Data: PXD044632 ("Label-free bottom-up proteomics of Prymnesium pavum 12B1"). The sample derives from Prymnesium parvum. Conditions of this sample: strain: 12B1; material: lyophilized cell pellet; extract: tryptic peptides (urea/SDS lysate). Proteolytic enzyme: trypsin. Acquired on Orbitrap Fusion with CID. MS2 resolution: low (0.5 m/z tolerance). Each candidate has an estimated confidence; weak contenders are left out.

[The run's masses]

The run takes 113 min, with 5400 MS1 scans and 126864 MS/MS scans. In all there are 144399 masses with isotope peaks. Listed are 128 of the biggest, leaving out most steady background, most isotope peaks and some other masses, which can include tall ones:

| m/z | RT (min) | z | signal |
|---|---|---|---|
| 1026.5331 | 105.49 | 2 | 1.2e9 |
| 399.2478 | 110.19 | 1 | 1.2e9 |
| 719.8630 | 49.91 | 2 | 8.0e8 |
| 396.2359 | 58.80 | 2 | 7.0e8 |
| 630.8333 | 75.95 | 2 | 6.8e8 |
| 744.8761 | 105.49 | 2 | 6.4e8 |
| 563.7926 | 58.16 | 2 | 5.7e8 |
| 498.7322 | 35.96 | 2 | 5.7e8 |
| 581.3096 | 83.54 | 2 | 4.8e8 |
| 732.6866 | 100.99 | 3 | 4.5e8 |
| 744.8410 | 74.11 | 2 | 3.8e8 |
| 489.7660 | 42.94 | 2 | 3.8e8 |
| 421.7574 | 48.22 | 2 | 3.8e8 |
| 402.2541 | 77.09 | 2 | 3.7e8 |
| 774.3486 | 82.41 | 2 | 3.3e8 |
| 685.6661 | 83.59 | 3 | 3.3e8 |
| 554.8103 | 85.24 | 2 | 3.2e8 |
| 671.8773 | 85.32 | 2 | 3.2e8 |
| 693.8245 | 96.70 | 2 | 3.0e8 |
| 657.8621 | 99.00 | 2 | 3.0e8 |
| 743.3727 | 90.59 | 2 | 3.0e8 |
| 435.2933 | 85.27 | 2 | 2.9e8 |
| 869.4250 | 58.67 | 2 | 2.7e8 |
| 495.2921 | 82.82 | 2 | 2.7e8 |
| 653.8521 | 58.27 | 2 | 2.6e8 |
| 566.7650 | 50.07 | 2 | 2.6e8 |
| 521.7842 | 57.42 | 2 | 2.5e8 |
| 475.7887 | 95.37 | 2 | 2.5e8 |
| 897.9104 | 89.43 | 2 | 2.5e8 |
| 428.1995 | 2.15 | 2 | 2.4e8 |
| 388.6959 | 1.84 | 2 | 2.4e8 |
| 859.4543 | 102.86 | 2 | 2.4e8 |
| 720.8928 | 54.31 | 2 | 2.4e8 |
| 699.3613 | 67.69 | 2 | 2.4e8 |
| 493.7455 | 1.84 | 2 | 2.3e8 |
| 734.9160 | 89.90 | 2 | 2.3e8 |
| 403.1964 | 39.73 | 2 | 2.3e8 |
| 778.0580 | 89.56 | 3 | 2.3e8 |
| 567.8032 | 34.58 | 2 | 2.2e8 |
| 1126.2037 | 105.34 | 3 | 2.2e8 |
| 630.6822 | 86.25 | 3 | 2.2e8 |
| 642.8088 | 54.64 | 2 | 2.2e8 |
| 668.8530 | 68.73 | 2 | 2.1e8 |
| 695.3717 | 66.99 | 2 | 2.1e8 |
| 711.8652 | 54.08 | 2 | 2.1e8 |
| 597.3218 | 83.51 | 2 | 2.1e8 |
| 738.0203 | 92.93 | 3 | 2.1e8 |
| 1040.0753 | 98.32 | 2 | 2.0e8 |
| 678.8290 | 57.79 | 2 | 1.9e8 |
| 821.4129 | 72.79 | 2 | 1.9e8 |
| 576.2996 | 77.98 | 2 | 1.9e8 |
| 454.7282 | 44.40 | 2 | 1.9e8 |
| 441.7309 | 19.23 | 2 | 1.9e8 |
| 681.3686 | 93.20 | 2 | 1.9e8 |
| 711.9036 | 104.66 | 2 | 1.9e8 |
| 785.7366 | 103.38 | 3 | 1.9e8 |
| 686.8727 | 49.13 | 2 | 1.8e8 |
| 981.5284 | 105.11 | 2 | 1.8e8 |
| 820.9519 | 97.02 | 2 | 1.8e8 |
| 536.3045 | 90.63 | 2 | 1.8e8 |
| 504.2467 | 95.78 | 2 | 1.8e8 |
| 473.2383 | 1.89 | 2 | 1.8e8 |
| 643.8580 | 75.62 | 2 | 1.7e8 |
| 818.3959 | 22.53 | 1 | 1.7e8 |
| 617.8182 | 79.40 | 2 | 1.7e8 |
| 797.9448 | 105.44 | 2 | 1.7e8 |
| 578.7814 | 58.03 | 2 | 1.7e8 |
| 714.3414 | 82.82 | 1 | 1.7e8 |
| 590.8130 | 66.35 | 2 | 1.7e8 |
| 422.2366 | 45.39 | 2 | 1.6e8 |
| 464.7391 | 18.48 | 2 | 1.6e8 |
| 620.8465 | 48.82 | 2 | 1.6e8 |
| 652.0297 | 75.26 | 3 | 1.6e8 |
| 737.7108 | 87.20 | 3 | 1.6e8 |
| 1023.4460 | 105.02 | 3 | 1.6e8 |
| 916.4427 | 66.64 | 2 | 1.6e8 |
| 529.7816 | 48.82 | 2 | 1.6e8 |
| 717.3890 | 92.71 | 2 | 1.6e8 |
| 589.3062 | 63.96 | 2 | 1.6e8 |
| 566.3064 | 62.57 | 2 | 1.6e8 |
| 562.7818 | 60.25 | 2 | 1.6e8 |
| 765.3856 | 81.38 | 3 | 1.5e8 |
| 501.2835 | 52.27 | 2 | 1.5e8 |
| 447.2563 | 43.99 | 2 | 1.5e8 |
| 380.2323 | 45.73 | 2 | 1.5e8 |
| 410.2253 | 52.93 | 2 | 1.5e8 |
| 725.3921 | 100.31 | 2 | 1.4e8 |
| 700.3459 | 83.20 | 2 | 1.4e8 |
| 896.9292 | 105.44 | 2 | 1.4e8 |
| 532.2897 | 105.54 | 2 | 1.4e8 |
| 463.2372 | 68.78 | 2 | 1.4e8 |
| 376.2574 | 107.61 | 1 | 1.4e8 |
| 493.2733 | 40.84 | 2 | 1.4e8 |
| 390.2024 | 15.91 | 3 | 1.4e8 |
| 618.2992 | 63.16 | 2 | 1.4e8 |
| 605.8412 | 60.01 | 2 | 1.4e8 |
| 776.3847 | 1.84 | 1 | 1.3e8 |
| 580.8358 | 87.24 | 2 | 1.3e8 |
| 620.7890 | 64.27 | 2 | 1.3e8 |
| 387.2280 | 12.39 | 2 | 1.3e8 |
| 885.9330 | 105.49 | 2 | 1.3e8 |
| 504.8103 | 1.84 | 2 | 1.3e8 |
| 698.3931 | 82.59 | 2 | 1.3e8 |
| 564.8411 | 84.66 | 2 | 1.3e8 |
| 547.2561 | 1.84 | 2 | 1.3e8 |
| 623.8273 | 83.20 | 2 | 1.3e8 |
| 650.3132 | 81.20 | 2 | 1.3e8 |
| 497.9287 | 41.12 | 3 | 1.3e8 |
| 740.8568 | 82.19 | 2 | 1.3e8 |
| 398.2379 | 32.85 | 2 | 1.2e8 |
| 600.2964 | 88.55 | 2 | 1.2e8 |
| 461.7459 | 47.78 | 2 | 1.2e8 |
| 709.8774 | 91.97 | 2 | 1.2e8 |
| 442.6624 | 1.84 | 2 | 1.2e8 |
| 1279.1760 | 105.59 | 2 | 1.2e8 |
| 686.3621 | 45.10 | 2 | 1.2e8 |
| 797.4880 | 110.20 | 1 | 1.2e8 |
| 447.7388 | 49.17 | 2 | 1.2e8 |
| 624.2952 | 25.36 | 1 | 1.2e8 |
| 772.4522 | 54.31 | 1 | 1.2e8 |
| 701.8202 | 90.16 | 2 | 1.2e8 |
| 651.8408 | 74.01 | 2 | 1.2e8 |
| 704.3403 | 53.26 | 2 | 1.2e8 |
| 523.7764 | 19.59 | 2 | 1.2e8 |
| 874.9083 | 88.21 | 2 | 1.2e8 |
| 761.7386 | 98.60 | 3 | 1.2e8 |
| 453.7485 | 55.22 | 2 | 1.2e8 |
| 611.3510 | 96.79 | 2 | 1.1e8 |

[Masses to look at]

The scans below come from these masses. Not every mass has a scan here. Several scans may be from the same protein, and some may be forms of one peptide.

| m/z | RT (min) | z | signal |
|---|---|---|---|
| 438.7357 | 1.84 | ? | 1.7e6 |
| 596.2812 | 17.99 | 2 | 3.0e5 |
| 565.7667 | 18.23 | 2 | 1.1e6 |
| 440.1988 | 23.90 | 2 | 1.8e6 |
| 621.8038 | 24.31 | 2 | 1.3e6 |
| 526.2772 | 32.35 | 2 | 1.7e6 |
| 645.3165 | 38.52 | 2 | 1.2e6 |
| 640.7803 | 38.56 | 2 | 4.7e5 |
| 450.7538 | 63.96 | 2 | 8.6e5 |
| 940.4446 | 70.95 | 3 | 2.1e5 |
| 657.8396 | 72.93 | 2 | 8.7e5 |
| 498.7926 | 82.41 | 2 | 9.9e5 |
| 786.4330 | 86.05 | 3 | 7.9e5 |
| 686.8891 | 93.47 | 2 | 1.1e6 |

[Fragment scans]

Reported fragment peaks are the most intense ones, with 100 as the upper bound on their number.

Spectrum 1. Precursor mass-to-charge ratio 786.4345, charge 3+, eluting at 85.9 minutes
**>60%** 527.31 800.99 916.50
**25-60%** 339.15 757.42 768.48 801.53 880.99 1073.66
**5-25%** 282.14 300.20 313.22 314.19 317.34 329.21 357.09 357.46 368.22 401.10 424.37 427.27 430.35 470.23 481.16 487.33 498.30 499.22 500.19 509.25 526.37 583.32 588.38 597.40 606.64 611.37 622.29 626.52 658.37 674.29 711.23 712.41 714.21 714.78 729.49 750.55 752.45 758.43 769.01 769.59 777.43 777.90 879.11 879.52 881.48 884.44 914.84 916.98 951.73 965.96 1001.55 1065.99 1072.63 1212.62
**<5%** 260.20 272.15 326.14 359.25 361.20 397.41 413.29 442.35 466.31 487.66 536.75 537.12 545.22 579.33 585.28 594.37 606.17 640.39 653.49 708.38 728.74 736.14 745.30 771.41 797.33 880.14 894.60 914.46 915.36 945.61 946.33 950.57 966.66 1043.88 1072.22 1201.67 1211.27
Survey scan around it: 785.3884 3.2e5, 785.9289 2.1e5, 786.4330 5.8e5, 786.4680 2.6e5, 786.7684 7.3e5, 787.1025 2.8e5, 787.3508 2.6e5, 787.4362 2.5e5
Proposed peptide: LLEAVAC[Carbamidomethyl]PPTPLGTTTRPPIPR
How sure: confident
Protein: Calmodulin (AB1Y20_003861, A0AB34J7S2)
Ion assignments: [(800.99, "y15++"), (916.50, "y17++"), (757.42, "b7"), (880.99, "y16++"), (597.40, "b6"), (526.37, "b5"), (965.96, "y18++"), (498.30, "a5"), (951.73, "b9"), (758.43, "b7 13C"), (729.49, "a7"), (752.45, "y14++ or b15-H2O++"), (427.27, "b4"), (1001.55, "y19++"), (653.49, "y12++"), (272.15, "y2")]

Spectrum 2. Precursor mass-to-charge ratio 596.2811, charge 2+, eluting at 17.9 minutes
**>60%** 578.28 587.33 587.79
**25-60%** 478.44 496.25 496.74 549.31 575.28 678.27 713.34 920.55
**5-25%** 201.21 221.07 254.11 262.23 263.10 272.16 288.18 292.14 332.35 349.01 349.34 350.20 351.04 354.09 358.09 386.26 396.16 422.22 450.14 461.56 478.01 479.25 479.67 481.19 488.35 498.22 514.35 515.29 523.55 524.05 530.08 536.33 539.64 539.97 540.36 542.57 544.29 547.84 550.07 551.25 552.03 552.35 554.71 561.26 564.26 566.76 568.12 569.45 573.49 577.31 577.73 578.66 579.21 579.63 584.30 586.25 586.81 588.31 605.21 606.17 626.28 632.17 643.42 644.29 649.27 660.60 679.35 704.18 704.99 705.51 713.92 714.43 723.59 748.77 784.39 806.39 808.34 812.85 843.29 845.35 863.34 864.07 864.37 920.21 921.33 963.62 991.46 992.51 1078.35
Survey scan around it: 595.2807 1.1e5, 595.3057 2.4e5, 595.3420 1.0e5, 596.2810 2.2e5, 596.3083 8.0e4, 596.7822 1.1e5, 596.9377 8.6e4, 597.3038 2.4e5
Proposed peptide: LSAGGQEAESSR
How sure: confident
Protein: Calmodulin (AB1Y20_003861, A0AB34J7S2)
Ion assignments: [(587.33, "precursor-H2O++"), (496.25, "y10++ or b6-H2O"), (678.27, "y6"), (920.55, "y9"), (549.31, "y5"), (478.44, "y4"), (349.34, "y3"), (991.46, "y10"), (679.35, "y6 13C"), (254.11, "b3-H2O"), (201.21, "b2"), (386.26, "b5"), (514.35, "b6"), (863.34, "y8"), (992.51, "y10 13C"), (806.39, "y7"), (643.42, "b7"), (272.16, "b3"), (539.97, "y11++"), (262.23, "y2"), (626.28, "b7-NH3")]

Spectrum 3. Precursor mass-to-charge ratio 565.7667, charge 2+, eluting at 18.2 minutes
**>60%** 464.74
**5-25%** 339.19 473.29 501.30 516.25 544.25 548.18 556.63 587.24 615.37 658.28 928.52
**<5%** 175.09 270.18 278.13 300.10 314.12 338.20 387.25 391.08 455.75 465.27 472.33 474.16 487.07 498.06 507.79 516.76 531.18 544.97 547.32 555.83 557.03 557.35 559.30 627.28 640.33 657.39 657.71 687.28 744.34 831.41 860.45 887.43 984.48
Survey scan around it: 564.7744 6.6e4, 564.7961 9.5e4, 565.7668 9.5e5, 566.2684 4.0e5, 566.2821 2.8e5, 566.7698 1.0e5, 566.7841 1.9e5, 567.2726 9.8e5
Proposed peptide: SDPSEAAPSAAK
How sure: confident
Protein: Uncharacterized protein (AB1Y20_019102, A0AB34JRI4)
Ion assignments: [(464.74, "y10++"), (556.63, "precursor-H2O++"), (473.29, "y5"), (615.37, "y7"), (658.28, "b7"), (544.25, "y6"), (516.25, "b5"), (928.52, "y10"), (587.24, "b6"), (744.34, "y8"), (455.75, "y10-H2O++"), (498.06, "b5-H2O"), (474.16, "y5 13C"), (984.48, "b11")]

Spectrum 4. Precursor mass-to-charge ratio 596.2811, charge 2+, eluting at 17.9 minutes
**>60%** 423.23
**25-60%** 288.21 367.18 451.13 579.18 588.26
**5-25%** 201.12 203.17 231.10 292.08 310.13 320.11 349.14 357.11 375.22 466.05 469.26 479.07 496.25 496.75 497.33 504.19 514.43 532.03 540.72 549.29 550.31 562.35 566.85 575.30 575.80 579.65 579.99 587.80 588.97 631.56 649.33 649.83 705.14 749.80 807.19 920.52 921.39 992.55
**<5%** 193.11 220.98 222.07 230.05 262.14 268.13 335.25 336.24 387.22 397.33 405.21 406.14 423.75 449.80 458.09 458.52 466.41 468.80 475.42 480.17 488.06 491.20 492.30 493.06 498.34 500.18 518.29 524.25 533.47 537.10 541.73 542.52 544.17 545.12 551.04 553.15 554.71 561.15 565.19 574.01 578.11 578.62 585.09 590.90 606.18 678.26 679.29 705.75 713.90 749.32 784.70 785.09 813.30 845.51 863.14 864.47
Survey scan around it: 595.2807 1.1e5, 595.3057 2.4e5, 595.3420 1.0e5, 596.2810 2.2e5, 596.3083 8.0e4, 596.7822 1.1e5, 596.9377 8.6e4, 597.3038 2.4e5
Same precursor as scan 2 and at about the same time. Shared peaks include that scan's b2, y2, y3, y5 and y6.
Proposed peptide: LSAGGQEAESSR
How sure: probable
Protein: Calmodulin (AB1Y20_003861, A0AB34J7S2)
Ion assignments: [(423.23, "y8-H2O++"), (588.26, "precursor-NH3++"), (349.14, "y3"), (497.33, "b6-NH3"), (201.12, "b2"), (549.29, "y5"), (262.14, "y2"), (498.34, "b6-NH3 13C"), (678.26, "y6")]

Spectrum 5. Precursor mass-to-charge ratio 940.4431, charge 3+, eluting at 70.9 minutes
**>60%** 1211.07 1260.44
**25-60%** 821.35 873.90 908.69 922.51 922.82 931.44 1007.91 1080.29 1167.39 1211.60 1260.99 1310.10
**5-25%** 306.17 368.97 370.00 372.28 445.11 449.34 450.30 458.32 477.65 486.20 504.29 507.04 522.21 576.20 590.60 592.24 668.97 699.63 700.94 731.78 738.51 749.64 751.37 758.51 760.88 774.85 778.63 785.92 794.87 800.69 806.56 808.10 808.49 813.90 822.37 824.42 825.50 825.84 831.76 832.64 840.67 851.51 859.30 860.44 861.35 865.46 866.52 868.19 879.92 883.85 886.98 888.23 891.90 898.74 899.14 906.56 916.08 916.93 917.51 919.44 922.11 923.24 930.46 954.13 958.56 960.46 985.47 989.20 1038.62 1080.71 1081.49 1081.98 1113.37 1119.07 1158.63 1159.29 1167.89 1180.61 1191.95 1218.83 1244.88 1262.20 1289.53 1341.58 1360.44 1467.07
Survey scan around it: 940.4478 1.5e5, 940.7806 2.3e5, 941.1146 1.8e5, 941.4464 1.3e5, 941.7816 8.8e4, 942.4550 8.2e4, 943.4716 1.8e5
Proposed peptide: VTVVSPGYIATDHAASAVGSDGTADENSK
How sure: confident
Protein: Ketoreductase domain-containing protein (AB1Y20_018683, A0AB34JSH3)
Ion assignments: [(1211.07, "y25++"), (1260.44, "y26++"), (1310.10, "y27++"), (873.90, "y27+++"), (1167.39, "y24++"), (1080.29, "y11"), (821.35, "y8 or b17++"), (592.24, "y5"), (866.52, "y18++"), (1360.44, "y28++"), (1119.07, "y23++"), (486.20, "b5"), (899.14, "b19++"), (1158.63, "y24-H2O++")]

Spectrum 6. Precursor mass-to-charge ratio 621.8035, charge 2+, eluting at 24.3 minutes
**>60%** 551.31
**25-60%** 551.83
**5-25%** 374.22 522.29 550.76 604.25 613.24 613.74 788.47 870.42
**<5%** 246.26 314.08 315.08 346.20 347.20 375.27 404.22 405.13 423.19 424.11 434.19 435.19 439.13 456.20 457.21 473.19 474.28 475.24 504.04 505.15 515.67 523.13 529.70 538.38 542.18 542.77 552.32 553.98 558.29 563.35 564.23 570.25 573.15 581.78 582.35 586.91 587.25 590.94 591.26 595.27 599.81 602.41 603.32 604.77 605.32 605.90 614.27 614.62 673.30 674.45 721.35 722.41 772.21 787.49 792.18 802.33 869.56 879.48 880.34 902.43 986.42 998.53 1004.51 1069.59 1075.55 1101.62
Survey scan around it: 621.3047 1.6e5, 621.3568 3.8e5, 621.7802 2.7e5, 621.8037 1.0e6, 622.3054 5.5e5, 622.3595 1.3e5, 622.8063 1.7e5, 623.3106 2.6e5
Proposed peptide: AAPTDNAEVQAR
How sure: probable
Protein: Mannosyltransferase (AB1Y20_017090, A0AB34I9Z0)
Ion assignments: [(613.74, "precursor-NH3++"), (550.76, "y10++"), (374.22, "y3"), (473.19, "y4"), (602.41, "y5"), (246.26, "y2"), (787.49, "y7"), (375.27, "y3 13C")]

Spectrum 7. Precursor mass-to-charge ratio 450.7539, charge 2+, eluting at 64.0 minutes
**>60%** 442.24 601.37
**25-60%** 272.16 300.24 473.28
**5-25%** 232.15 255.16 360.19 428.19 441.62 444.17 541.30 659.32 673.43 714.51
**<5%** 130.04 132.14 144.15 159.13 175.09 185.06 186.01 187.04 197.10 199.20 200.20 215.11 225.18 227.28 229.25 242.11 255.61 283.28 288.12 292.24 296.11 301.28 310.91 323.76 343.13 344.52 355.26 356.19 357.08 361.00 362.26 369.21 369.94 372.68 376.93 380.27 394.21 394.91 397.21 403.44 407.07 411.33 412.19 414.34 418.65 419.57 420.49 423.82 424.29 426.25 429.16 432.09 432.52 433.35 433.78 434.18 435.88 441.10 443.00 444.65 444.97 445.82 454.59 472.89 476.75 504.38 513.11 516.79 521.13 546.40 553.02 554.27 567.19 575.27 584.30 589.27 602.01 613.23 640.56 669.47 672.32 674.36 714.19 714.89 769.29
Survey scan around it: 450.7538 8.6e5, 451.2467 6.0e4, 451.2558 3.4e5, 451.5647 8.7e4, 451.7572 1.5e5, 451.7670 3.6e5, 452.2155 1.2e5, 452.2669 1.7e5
Proposed peptide: WLQLQGR
How sure: confident
Protein: Calmodulin (AB1Y20_003861, A0AB34J7S2)
Ion assignments: [(442.24, "precursor-H2O++"), (601.37, "y5"), (272.16, "a2"), (300.24, "b2"), (473.28, "y4"), (428.19, "b3"), (232.15, "y2"), (360.19, "y3"), (714.51, "y6"), (541.30, "b4"), (669.47, "b5"), (584.30, "y5-NH3"), (343.13, "y3-NH3"), (175.09, "y1"), (361.00, "y3 13C"), (429.16, "b3 13C")]

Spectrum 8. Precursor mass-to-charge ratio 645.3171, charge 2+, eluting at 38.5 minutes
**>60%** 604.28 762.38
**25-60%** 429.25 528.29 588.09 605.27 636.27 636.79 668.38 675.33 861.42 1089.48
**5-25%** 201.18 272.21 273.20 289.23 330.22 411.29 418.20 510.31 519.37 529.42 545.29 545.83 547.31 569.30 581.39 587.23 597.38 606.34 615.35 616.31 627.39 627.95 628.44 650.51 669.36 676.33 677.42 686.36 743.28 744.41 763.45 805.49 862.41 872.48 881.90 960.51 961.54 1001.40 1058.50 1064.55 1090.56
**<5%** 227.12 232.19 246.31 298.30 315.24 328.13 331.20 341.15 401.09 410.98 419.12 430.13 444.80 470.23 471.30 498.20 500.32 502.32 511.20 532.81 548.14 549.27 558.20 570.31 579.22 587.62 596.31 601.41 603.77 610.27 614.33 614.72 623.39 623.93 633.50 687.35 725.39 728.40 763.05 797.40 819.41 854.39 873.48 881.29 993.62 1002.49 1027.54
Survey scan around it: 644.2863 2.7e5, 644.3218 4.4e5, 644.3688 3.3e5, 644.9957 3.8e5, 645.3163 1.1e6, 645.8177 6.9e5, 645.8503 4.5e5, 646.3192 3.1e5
Proposed peptide: TVEVVSAGEEGGR
How sure: confident
Protein: Mannosyltransferase (AB1Y20_017090, A0AB34I9Z0)
Ion assignments: [(762.38, "y8"), (604.28, "y6"), (528.29, "b5"), (861.42, "y9"), (429.25, "b4"), (668.38, "b7-H2O"), (675.33, "y7"), (1089.48, "y11"), (636.27, "precursor-H2O++"), (605.27, "y6 13C"), (686.36, "b7"), (510.31, "b5-H2O"), (960.51, "y10"), (547.31, "y5"), (330.22, "b3"), (545.29, "y11++"), (615.35, "b6"), (862.41, "y9 13C"), (418.20, "y4"), (272.21, "y3-NH3"), (289.23, "y3"), (201.18, "b2"), (1090.56, "y11 13C"), (529.42, "b5 13C"), (676.33, "y7 13C"), (744.41, "y8-H2O"), (669.36, "b7-H2O 13C"), (1001.40, "b10"), (872.48, "b9"), (961.54, "y10 13C"), (1058.50, "b11"), (587.23, "y6-NH3"), (411.29, "b4-H2O"), (616.31, "b6 13C"), (597.38, "b6-H2O"), (430.13, "b4 13C"), (725.39, "b8-H2O"), (232.19, "y2"), (687.35, "b7 13C"), (500.32, "a5"), (511.20, "b5-H2O 13C"), (1002.49, "b10 13C"), (419.12, "y4 13C"), (548.14, "y5 13C"), (854.39, "b9-H2O"), (873.48, "b9 13C")]

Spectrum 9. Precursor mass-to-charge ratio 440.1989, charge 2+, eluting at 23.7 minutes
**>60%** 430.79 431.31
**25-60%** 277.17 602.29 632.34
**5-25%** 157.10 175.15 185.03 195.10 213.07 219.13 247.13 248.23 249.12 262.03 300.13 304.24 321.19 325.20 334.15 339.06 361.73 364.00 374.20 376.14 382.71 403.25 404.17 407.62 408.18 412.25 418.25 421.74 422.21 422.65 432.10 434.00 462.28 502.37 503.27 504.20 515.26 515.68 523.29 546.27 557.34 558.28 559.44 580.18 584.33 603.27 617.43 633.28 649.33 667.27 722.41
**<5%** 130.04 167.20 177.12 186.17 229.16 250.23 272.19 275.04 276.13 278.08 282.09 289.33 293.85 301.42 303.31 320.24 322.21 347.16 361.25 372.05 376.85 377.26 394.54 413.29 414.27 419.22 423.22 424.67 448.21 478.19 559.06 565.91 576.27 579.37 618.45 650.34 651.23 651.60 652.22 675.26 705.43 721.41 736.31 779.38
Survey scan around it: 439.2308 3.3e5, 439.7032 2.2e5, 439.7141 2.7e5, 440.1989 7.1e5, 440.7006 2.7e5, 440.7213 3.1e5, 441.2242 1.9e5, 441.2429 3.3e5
Proposed peptide: DPSGFSNR
How sure: confident
Protein: Calmodulin (AB1Y20_003861, A0AB34J7S2)
Ion assignments: [(431.31, "precursor-H2O++"), (376.14, "y3"), (580.18, "y5"), (667.27, "y6"), (504.20, "b5"), (334.15, "y6++"), (339.06, "b4-H2O"), (213.07, "b2"), (382.71, "y7++"), (523.29, "y4"), (300.13, "b3"), (175.15, "y1"), (185.03, "a2"), (195.10, "b2-H2O"), (157.10, "y1-H2O"), (282.09, "b3-H2O")]

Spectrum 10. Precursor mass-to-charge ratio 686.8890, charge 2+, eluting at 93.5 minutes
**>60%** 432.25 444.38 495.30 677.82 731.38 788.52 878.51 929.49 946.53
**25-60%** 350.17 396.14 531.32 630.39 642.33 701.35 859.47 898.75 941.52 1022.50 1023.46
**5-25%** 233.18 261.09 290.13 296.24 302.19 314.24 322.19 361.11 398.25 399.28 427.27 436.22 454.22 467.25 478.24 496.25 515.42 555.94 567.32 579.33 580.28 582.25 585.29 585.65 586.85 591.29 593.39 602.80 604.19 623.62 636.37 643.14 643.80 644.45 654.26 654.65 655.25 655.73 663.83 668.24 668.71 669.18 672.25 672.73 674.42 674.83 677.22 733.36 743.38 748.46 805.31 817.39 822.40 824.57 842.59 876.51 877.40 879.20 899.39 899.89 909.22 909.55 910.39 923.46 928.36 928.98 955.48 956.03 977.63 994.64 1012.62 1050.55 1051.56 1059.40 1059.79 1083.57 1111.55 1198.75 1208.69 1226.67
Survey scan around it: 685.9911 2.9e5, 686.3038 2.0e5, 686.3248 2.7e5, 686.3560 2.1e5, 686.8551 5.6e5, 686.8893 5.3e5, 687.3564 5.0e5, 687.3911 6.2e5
Proposed peptide: ISILSASGLVAADR
How sure: confident
Protein: Calmodulin (AB1Y20_003861, A0AB34J7S2)
Ion assignments: [(677.82, "precursor-H2O++"), (946.53, "y10"), (432.25, "y4"), (788.52, "y8"), (701.35, "y7"), (859.47, "y9"), (531.32, "y5"), (941.52, "b10"), (630.39, "y13++"), (296.24, "b3-H2O"), (361.11, "y3"), (427.27, "b4"), (1012.62, "b11"), (567.32, "b6-H2O"), (644.45, "y6"), (314.24, "b3"), (585.29, "b6"), (586.85, "y12++"), (290.13, "y2"), (824.57, "b9-H2O"), (1083.57, "b12"), (842.59, "b9"), (399.28, "a4"), (994.64, "b11-H2O"), (1198.75, "b13")]

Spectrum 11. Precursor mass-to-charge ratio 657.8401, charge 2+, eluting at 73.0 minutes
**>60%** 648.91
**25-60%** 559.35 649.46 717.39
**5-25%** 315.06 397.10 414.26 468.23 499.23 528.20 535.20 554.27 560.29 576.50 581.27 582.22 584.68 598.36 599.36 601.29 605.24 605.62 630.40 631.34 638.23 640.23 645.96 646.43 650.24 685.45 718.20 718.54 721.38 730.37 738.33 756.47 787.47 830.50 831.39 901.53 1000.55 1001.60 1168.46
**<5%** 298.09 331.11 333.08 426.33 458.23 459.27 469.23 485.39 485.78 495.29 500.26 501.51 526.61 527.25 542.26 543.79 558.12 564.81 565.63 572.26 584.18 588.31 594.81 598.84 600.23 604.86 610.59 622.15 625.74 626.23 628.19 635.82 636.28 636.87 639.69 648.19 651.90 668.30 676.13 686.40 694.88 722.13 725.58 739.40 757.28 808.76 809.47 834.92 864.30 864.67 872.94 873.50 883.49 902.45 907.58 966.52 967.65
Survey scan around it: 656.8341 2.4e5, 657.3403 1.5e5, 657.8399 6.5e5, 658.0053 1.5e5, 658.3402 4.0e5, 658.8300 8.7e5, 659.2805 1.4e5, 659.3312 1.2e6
Proposed peptide: QWVALSAPESAR
How sure: confident
Protein: Calmodulin (AB1Y20_003861, A0AB34J7S2)
Ion assignments: [(648.91, "precursor-H2O++"), (717.39, "y7"), (559.35, "y5"), (630.40, "y6"), (468.23, "b4-NH3"), (830.50, "y8"), (581.27, "b5-NH3"), (598.36, "b5"), (901.53, "y9"), (397.10, "b3-NH3"), (718.20, "y7 13C"), (414.26, "b3"), (1000.55, "y10"), (756.47, "b7"), (1001.60, "y10 13C"), (560.29, "y5 13C"), (631.34, "y6 13C"), (685.45, "b6"), (831.39, "y8 13C"), (582.22, "b5-NH3 13C"), (469.23, "b4-NH3 13C"), (485.39, "b4"), (902.45, "y9 13C"), (757.28, "b7 13C"), (298.09, "b2-NH3"), (883.49, "y9-H2O"), (542.26, "y5-NH3")]

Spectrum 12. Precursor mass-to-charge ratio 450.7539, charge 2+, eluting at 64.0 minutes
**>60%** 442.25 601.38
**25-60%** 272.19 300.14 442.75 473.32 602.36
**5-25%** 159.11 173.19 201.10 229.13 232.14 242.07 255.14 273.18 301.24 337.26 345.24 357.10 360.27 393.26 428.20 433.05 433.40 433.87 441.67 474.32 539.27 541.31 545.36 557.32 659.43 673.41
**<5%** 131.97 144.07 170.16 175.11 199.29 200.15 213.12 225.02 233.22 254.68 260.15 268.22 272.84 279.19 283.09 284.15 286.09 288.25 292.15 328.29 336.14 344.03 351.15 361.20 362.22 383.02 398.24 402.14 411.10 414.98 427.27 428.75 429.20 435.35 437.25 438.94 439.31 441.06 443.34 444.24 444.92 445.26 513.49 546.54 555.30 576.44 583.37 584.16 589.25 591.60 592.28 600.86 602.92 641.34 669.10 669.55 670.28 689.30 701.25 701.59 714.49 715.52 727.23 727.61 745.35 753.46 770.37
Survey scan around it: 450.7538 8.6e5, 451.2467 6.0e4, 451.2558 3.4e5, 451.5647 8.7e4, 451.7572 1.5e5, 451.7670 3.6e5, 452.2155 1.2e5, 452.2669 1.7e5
Same precursor as scan 7 and at about the same time. Recurring here: scan 7's b3, b4, y1, y2, y3, y4, y5 and y6.
Proposed peptide: WLQLQGR
How sure: confident
Protein: Calmodulin (AB1Y20_003861, A0AB34J7S2)
Ion assignments: [(601.38, "y5"), (442.25, "precursor-H2O++"), (300.14, "b2"), (272.19, "a2"), (473.32, "y4"), (602.36, "y5 13C"), (232.14, "y2"), (428.20, "b3"), (360.27, "y3"), (474.32, "y4 13C"), (541.31, "b4"), (714.49, "y6"), (361.20, "y3 13C"), (175.11, "y1")]

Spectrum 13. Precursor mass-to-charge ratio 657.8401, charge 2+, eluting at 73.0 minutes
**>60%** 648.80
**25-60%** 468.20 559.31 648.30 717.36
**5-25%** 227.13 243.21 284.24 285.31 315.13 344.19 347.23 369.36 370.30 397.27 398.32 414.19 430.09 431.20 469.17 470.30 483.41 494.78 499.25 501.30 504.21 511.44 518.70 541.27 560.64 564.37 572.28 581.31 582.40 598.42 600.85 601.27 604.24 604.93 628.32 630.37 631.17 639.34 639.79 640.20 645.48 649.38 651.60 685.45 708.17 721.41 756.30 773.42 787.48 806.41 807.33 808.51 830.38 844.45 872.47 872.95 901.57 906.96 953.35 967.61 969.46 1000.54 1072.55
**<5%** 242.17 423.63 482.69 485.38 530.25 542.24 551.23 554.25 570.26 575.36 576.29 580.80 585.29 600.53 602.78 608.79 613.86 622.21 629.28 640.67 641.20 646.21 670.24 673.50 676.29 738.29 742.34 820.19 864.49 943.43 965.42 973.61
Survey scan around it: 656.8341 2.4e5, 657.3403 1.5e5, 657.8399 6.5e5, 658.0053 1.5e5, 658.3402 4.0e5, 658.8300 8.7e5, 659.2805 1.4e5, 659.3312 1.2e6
The same precursor as scan 11 and at about the same time. The peaks in common include scan 11's b5, b6, y5, y6, y7, y8, y9 and y10.
Proposed peptide: QWVALSAPESAR
How sure: confident
Protein: Calmodulin (AB1Y20_003861, A0AB34J7S2)
Ion assignments: [(648.80, "precursor-H2O++"), (717.36, "y7"), (559.31, "y5"), (468.20, "b4-NH3"), (630.37, "y6"), (901.57, "y9"), (598.42, "b5"), (581.31, "b5-NH3"), (830.38, "y8"), (397.27, "b3-NH3"), (685.45, "b6"), (414.19, "b3"), (1000.54, "y10"), (541.27, "y5-H2O"), (469.17, "b4-NH3 13C"), (485.38, "b4")]

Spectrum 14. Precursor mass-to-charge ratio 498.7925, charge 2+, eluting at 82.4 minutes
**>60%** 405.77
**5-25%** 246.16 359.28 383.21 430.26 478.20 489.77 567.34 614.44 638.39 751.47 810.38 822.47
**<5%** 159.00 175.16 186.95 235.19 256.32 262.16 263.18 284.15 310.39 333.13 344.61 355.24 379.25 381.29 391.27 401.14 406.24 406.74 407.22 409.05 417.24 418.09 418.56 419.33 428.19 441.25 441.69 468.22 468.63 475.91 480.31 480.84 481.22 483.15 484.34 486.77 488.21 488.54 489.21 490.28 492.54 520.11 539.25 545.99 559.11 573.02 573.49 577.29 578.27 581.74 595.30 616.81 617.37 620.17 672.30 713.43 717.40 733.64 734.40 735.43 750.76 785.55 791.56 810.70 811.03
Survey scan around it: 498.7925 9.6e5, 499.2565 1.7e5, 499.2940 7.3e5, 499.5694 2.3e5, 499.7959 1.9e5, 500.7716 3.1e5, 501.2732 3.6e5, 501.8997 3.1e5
Proposed peptide: DAPVLAALAR
How sure: confident
Protein: Mannosyltransferase (AB1Y20_017090, A0AB34I9Z0)
Ion assignments: [(405.77, "y8++"), (430.26, "y4"), (246.16, "y2"), (489.77, "precursor-H2O++"), (567.34, "b6"), (751.47, "b8"), (359.28, "y3"), (383.21, "b4"), (614.44, "y6"), (638.39, "b7"), (478.20, "b5-H2O"), (822.47, "b9"), (175.16, "y1"), (713.43, "y7"), (186.95, "b2"), (159.00, "a2")]

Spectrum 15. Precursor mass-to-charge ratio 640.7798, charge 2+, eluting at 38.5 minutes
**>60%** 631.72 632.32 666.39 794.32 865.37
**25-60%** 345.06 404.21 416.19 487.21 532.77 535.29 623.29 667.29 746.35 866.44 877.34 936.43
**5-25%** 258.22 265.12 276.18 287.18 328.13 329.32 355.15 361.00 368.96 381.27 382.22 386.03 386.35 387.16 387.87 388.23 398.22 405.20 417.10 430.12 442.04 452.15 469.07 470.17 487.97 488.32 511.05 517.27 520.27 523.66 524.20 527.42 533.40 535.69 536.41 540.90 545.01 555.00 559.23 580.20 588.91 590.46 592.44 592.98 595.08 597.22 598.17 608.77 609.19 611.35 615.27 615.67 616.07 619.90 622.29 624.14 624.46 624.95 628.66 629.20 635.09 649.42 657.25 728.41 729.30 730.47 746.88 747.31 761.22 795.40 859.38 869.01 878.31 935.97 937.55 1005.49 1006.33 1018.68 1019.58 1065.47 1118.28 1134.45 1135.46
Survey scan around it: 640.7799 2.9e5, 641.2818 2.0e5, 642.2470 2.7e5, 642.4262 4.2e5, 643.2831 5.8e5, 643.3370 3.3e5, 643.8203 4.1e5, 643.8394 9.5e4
Proposed peptide: TDQAAQMMQEK
How sure: confident
Protein: Calmodulin (AB1Y20_003861, A0AB34J7S2)
Ion assignments: [(865.37, "y7"), (631.72, "precursor-H2O++"), (794.32, "y6"), (666.39, "y5"), (404.21, "y3"), (532.77, "y9++"), (877.34, "b8"), (487.21, "b5"), (535.29, "y4"), (936.43, "y8"), (416.19, "b4"), (746.35, "b7"), (345.06, "b3"), (866.44, "y7 13C"), (667.29, "y5 13C"), (795.40, "y6 13C"), (615.27, "b6"), (387.16, "y3-NH3"), (937.55, "y8 13C"), (598.17, "b6-NH3"), (597.22, "b6-H2O"), (276.18, "y2"), (1005.49, "b9"), (1134.45, "b10"), (470.17, "b5-NH3"), (878.31, "b8 13C"), (417.10, "b4 13C"), (729.30, "b7-NH3"), (1135.46, "b10 13C"), (859.38, "b8-H2O"), (517.27, "y4-H2O"), (1006.33, "b9 13C"), (328.13, "b3-NH3"), (405.20, "y3 13C"), (730.47, "b7-NH3 13C")]

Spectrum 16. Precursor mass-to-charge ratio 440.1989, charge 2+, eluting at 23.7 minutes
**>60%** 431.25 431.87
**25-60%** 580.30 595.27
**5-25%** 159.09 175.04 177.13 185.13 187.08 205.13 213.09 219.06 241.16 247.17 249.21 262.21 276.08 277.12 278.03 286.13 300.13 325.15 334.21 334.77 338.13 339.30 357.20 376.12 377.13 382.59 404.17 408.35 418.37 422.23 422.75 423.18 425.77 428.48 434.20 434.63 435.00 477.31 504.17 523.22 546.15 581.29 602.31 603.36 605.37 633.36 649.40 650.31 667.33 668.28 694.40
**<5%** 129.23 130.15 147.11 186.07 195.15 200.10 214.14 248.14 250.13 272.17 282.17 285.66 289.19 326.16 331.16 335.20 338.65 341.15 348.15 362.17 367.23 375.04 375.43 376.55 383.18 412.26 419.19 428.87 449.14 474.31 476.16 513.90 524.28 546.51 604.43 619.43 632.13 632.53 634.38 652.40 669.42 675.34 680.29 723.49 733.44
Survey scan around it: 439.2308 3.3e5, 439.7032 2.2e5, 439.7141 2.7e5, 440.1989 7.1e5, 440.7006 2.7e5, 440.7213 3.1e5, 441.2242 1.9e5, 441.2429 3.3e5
The same precursor as scan 9 and at about the same time. The peaks in common include that scan's b3, b5, y1, y3, y4, y5, y6 and y6++.
Proposed peptide: DPSGFSNR
How sure: confident
Protein: Calmodulin (AB1Y20_003861, A0AB34J7S2)
Ion assignments: [(431.25, "precursor-H2O++"), (580.30, "y5"), (376.12, "y3"), (667.33, "y6"), (523.22, "y4"), (300.13, "b3"), (213.09, "b2"), (185.13, "a2"), (668.28, "y6 13C"), (504.17, "b5"), (334.21, "y6++"), (357.20, "b4"), (175.04, "y1"), (650.31, "y6-NH3"), (581.29, "y5 13C"), (289.19, "y2"), (524.28, "y4 13C"), (195.15, "b2-H2O")]

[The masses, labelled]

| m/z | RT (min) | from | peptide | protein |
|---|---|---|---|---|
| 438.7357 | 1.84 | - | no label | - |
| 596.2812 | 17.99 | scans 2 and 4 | LSAGGQEAESSR | Calmodulin (A0AB34J7S2) |
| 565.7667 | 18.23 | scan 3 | SDPSEAAPSAAK | Uncharacterized protein (A0AB34JRI4) |
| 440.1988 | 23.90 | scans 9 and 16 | DPSGFSNR | Calmodulin (A0AB34J7S2) |
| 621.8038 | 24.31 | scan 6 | AAPTDNAEVQAR | Mannosyltransferase (A0AB34I9Z0) |
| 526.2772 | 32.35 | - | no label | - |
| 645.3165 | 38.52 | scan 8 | TVEVVSAGEEGGR | Mannosyltransferase (A0AB34I9Z0) |
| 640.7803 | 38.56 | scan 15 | TDQAAQMMQEK | Calmodulin (A0AB34J7S2) |
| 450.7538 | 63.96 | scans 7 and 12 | WLQLQGR | Calmodulin (A0AB34J7S2) |
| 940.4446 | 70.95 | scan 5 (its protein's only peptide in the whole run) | VTVVSPGYIATDHAASAVGSDGTADENSK | Ketoreductase domain-containing protein (A0AB34JSH3) (rests on one peptide) |
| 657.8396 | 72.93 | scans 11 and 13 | QWVALSAPESAR | Calmodulin (A0AB34J7S2) |
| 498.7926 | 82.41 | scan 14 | DAPVLAALAR | Mannosyltransferase (A0AB34I9Z0) |
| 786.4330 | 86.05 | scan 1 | LLEAVAC[Carbamidomethyl]PPTPLGTTTRPPIPR | Calmodulin (A0AB34J7S2) |
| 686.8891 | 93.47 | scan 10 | ISILSASGLVAADR | Calmodulin (A0AB34J7S2) |

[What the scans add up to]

- Scans 1, 2, 4, 7, 9, 10, 11, 12, 13, 15 and 16: 7 peptides of Calmodulin (AB1Y20_003861, A0AB34J7S2). These scans cover residues 178-189, 278-285, 442-463, 534-547, 824-835, 1385-1391 and 1686-1696 of its 2572 residues.
- Scans 6, 8 and 14: 3 peptides of Mannosyltransferase (AB1Y20_017090, A0AB34I9Z0). These scans cover residues 193-202, 206-218 and 313-324 of its 405 residues.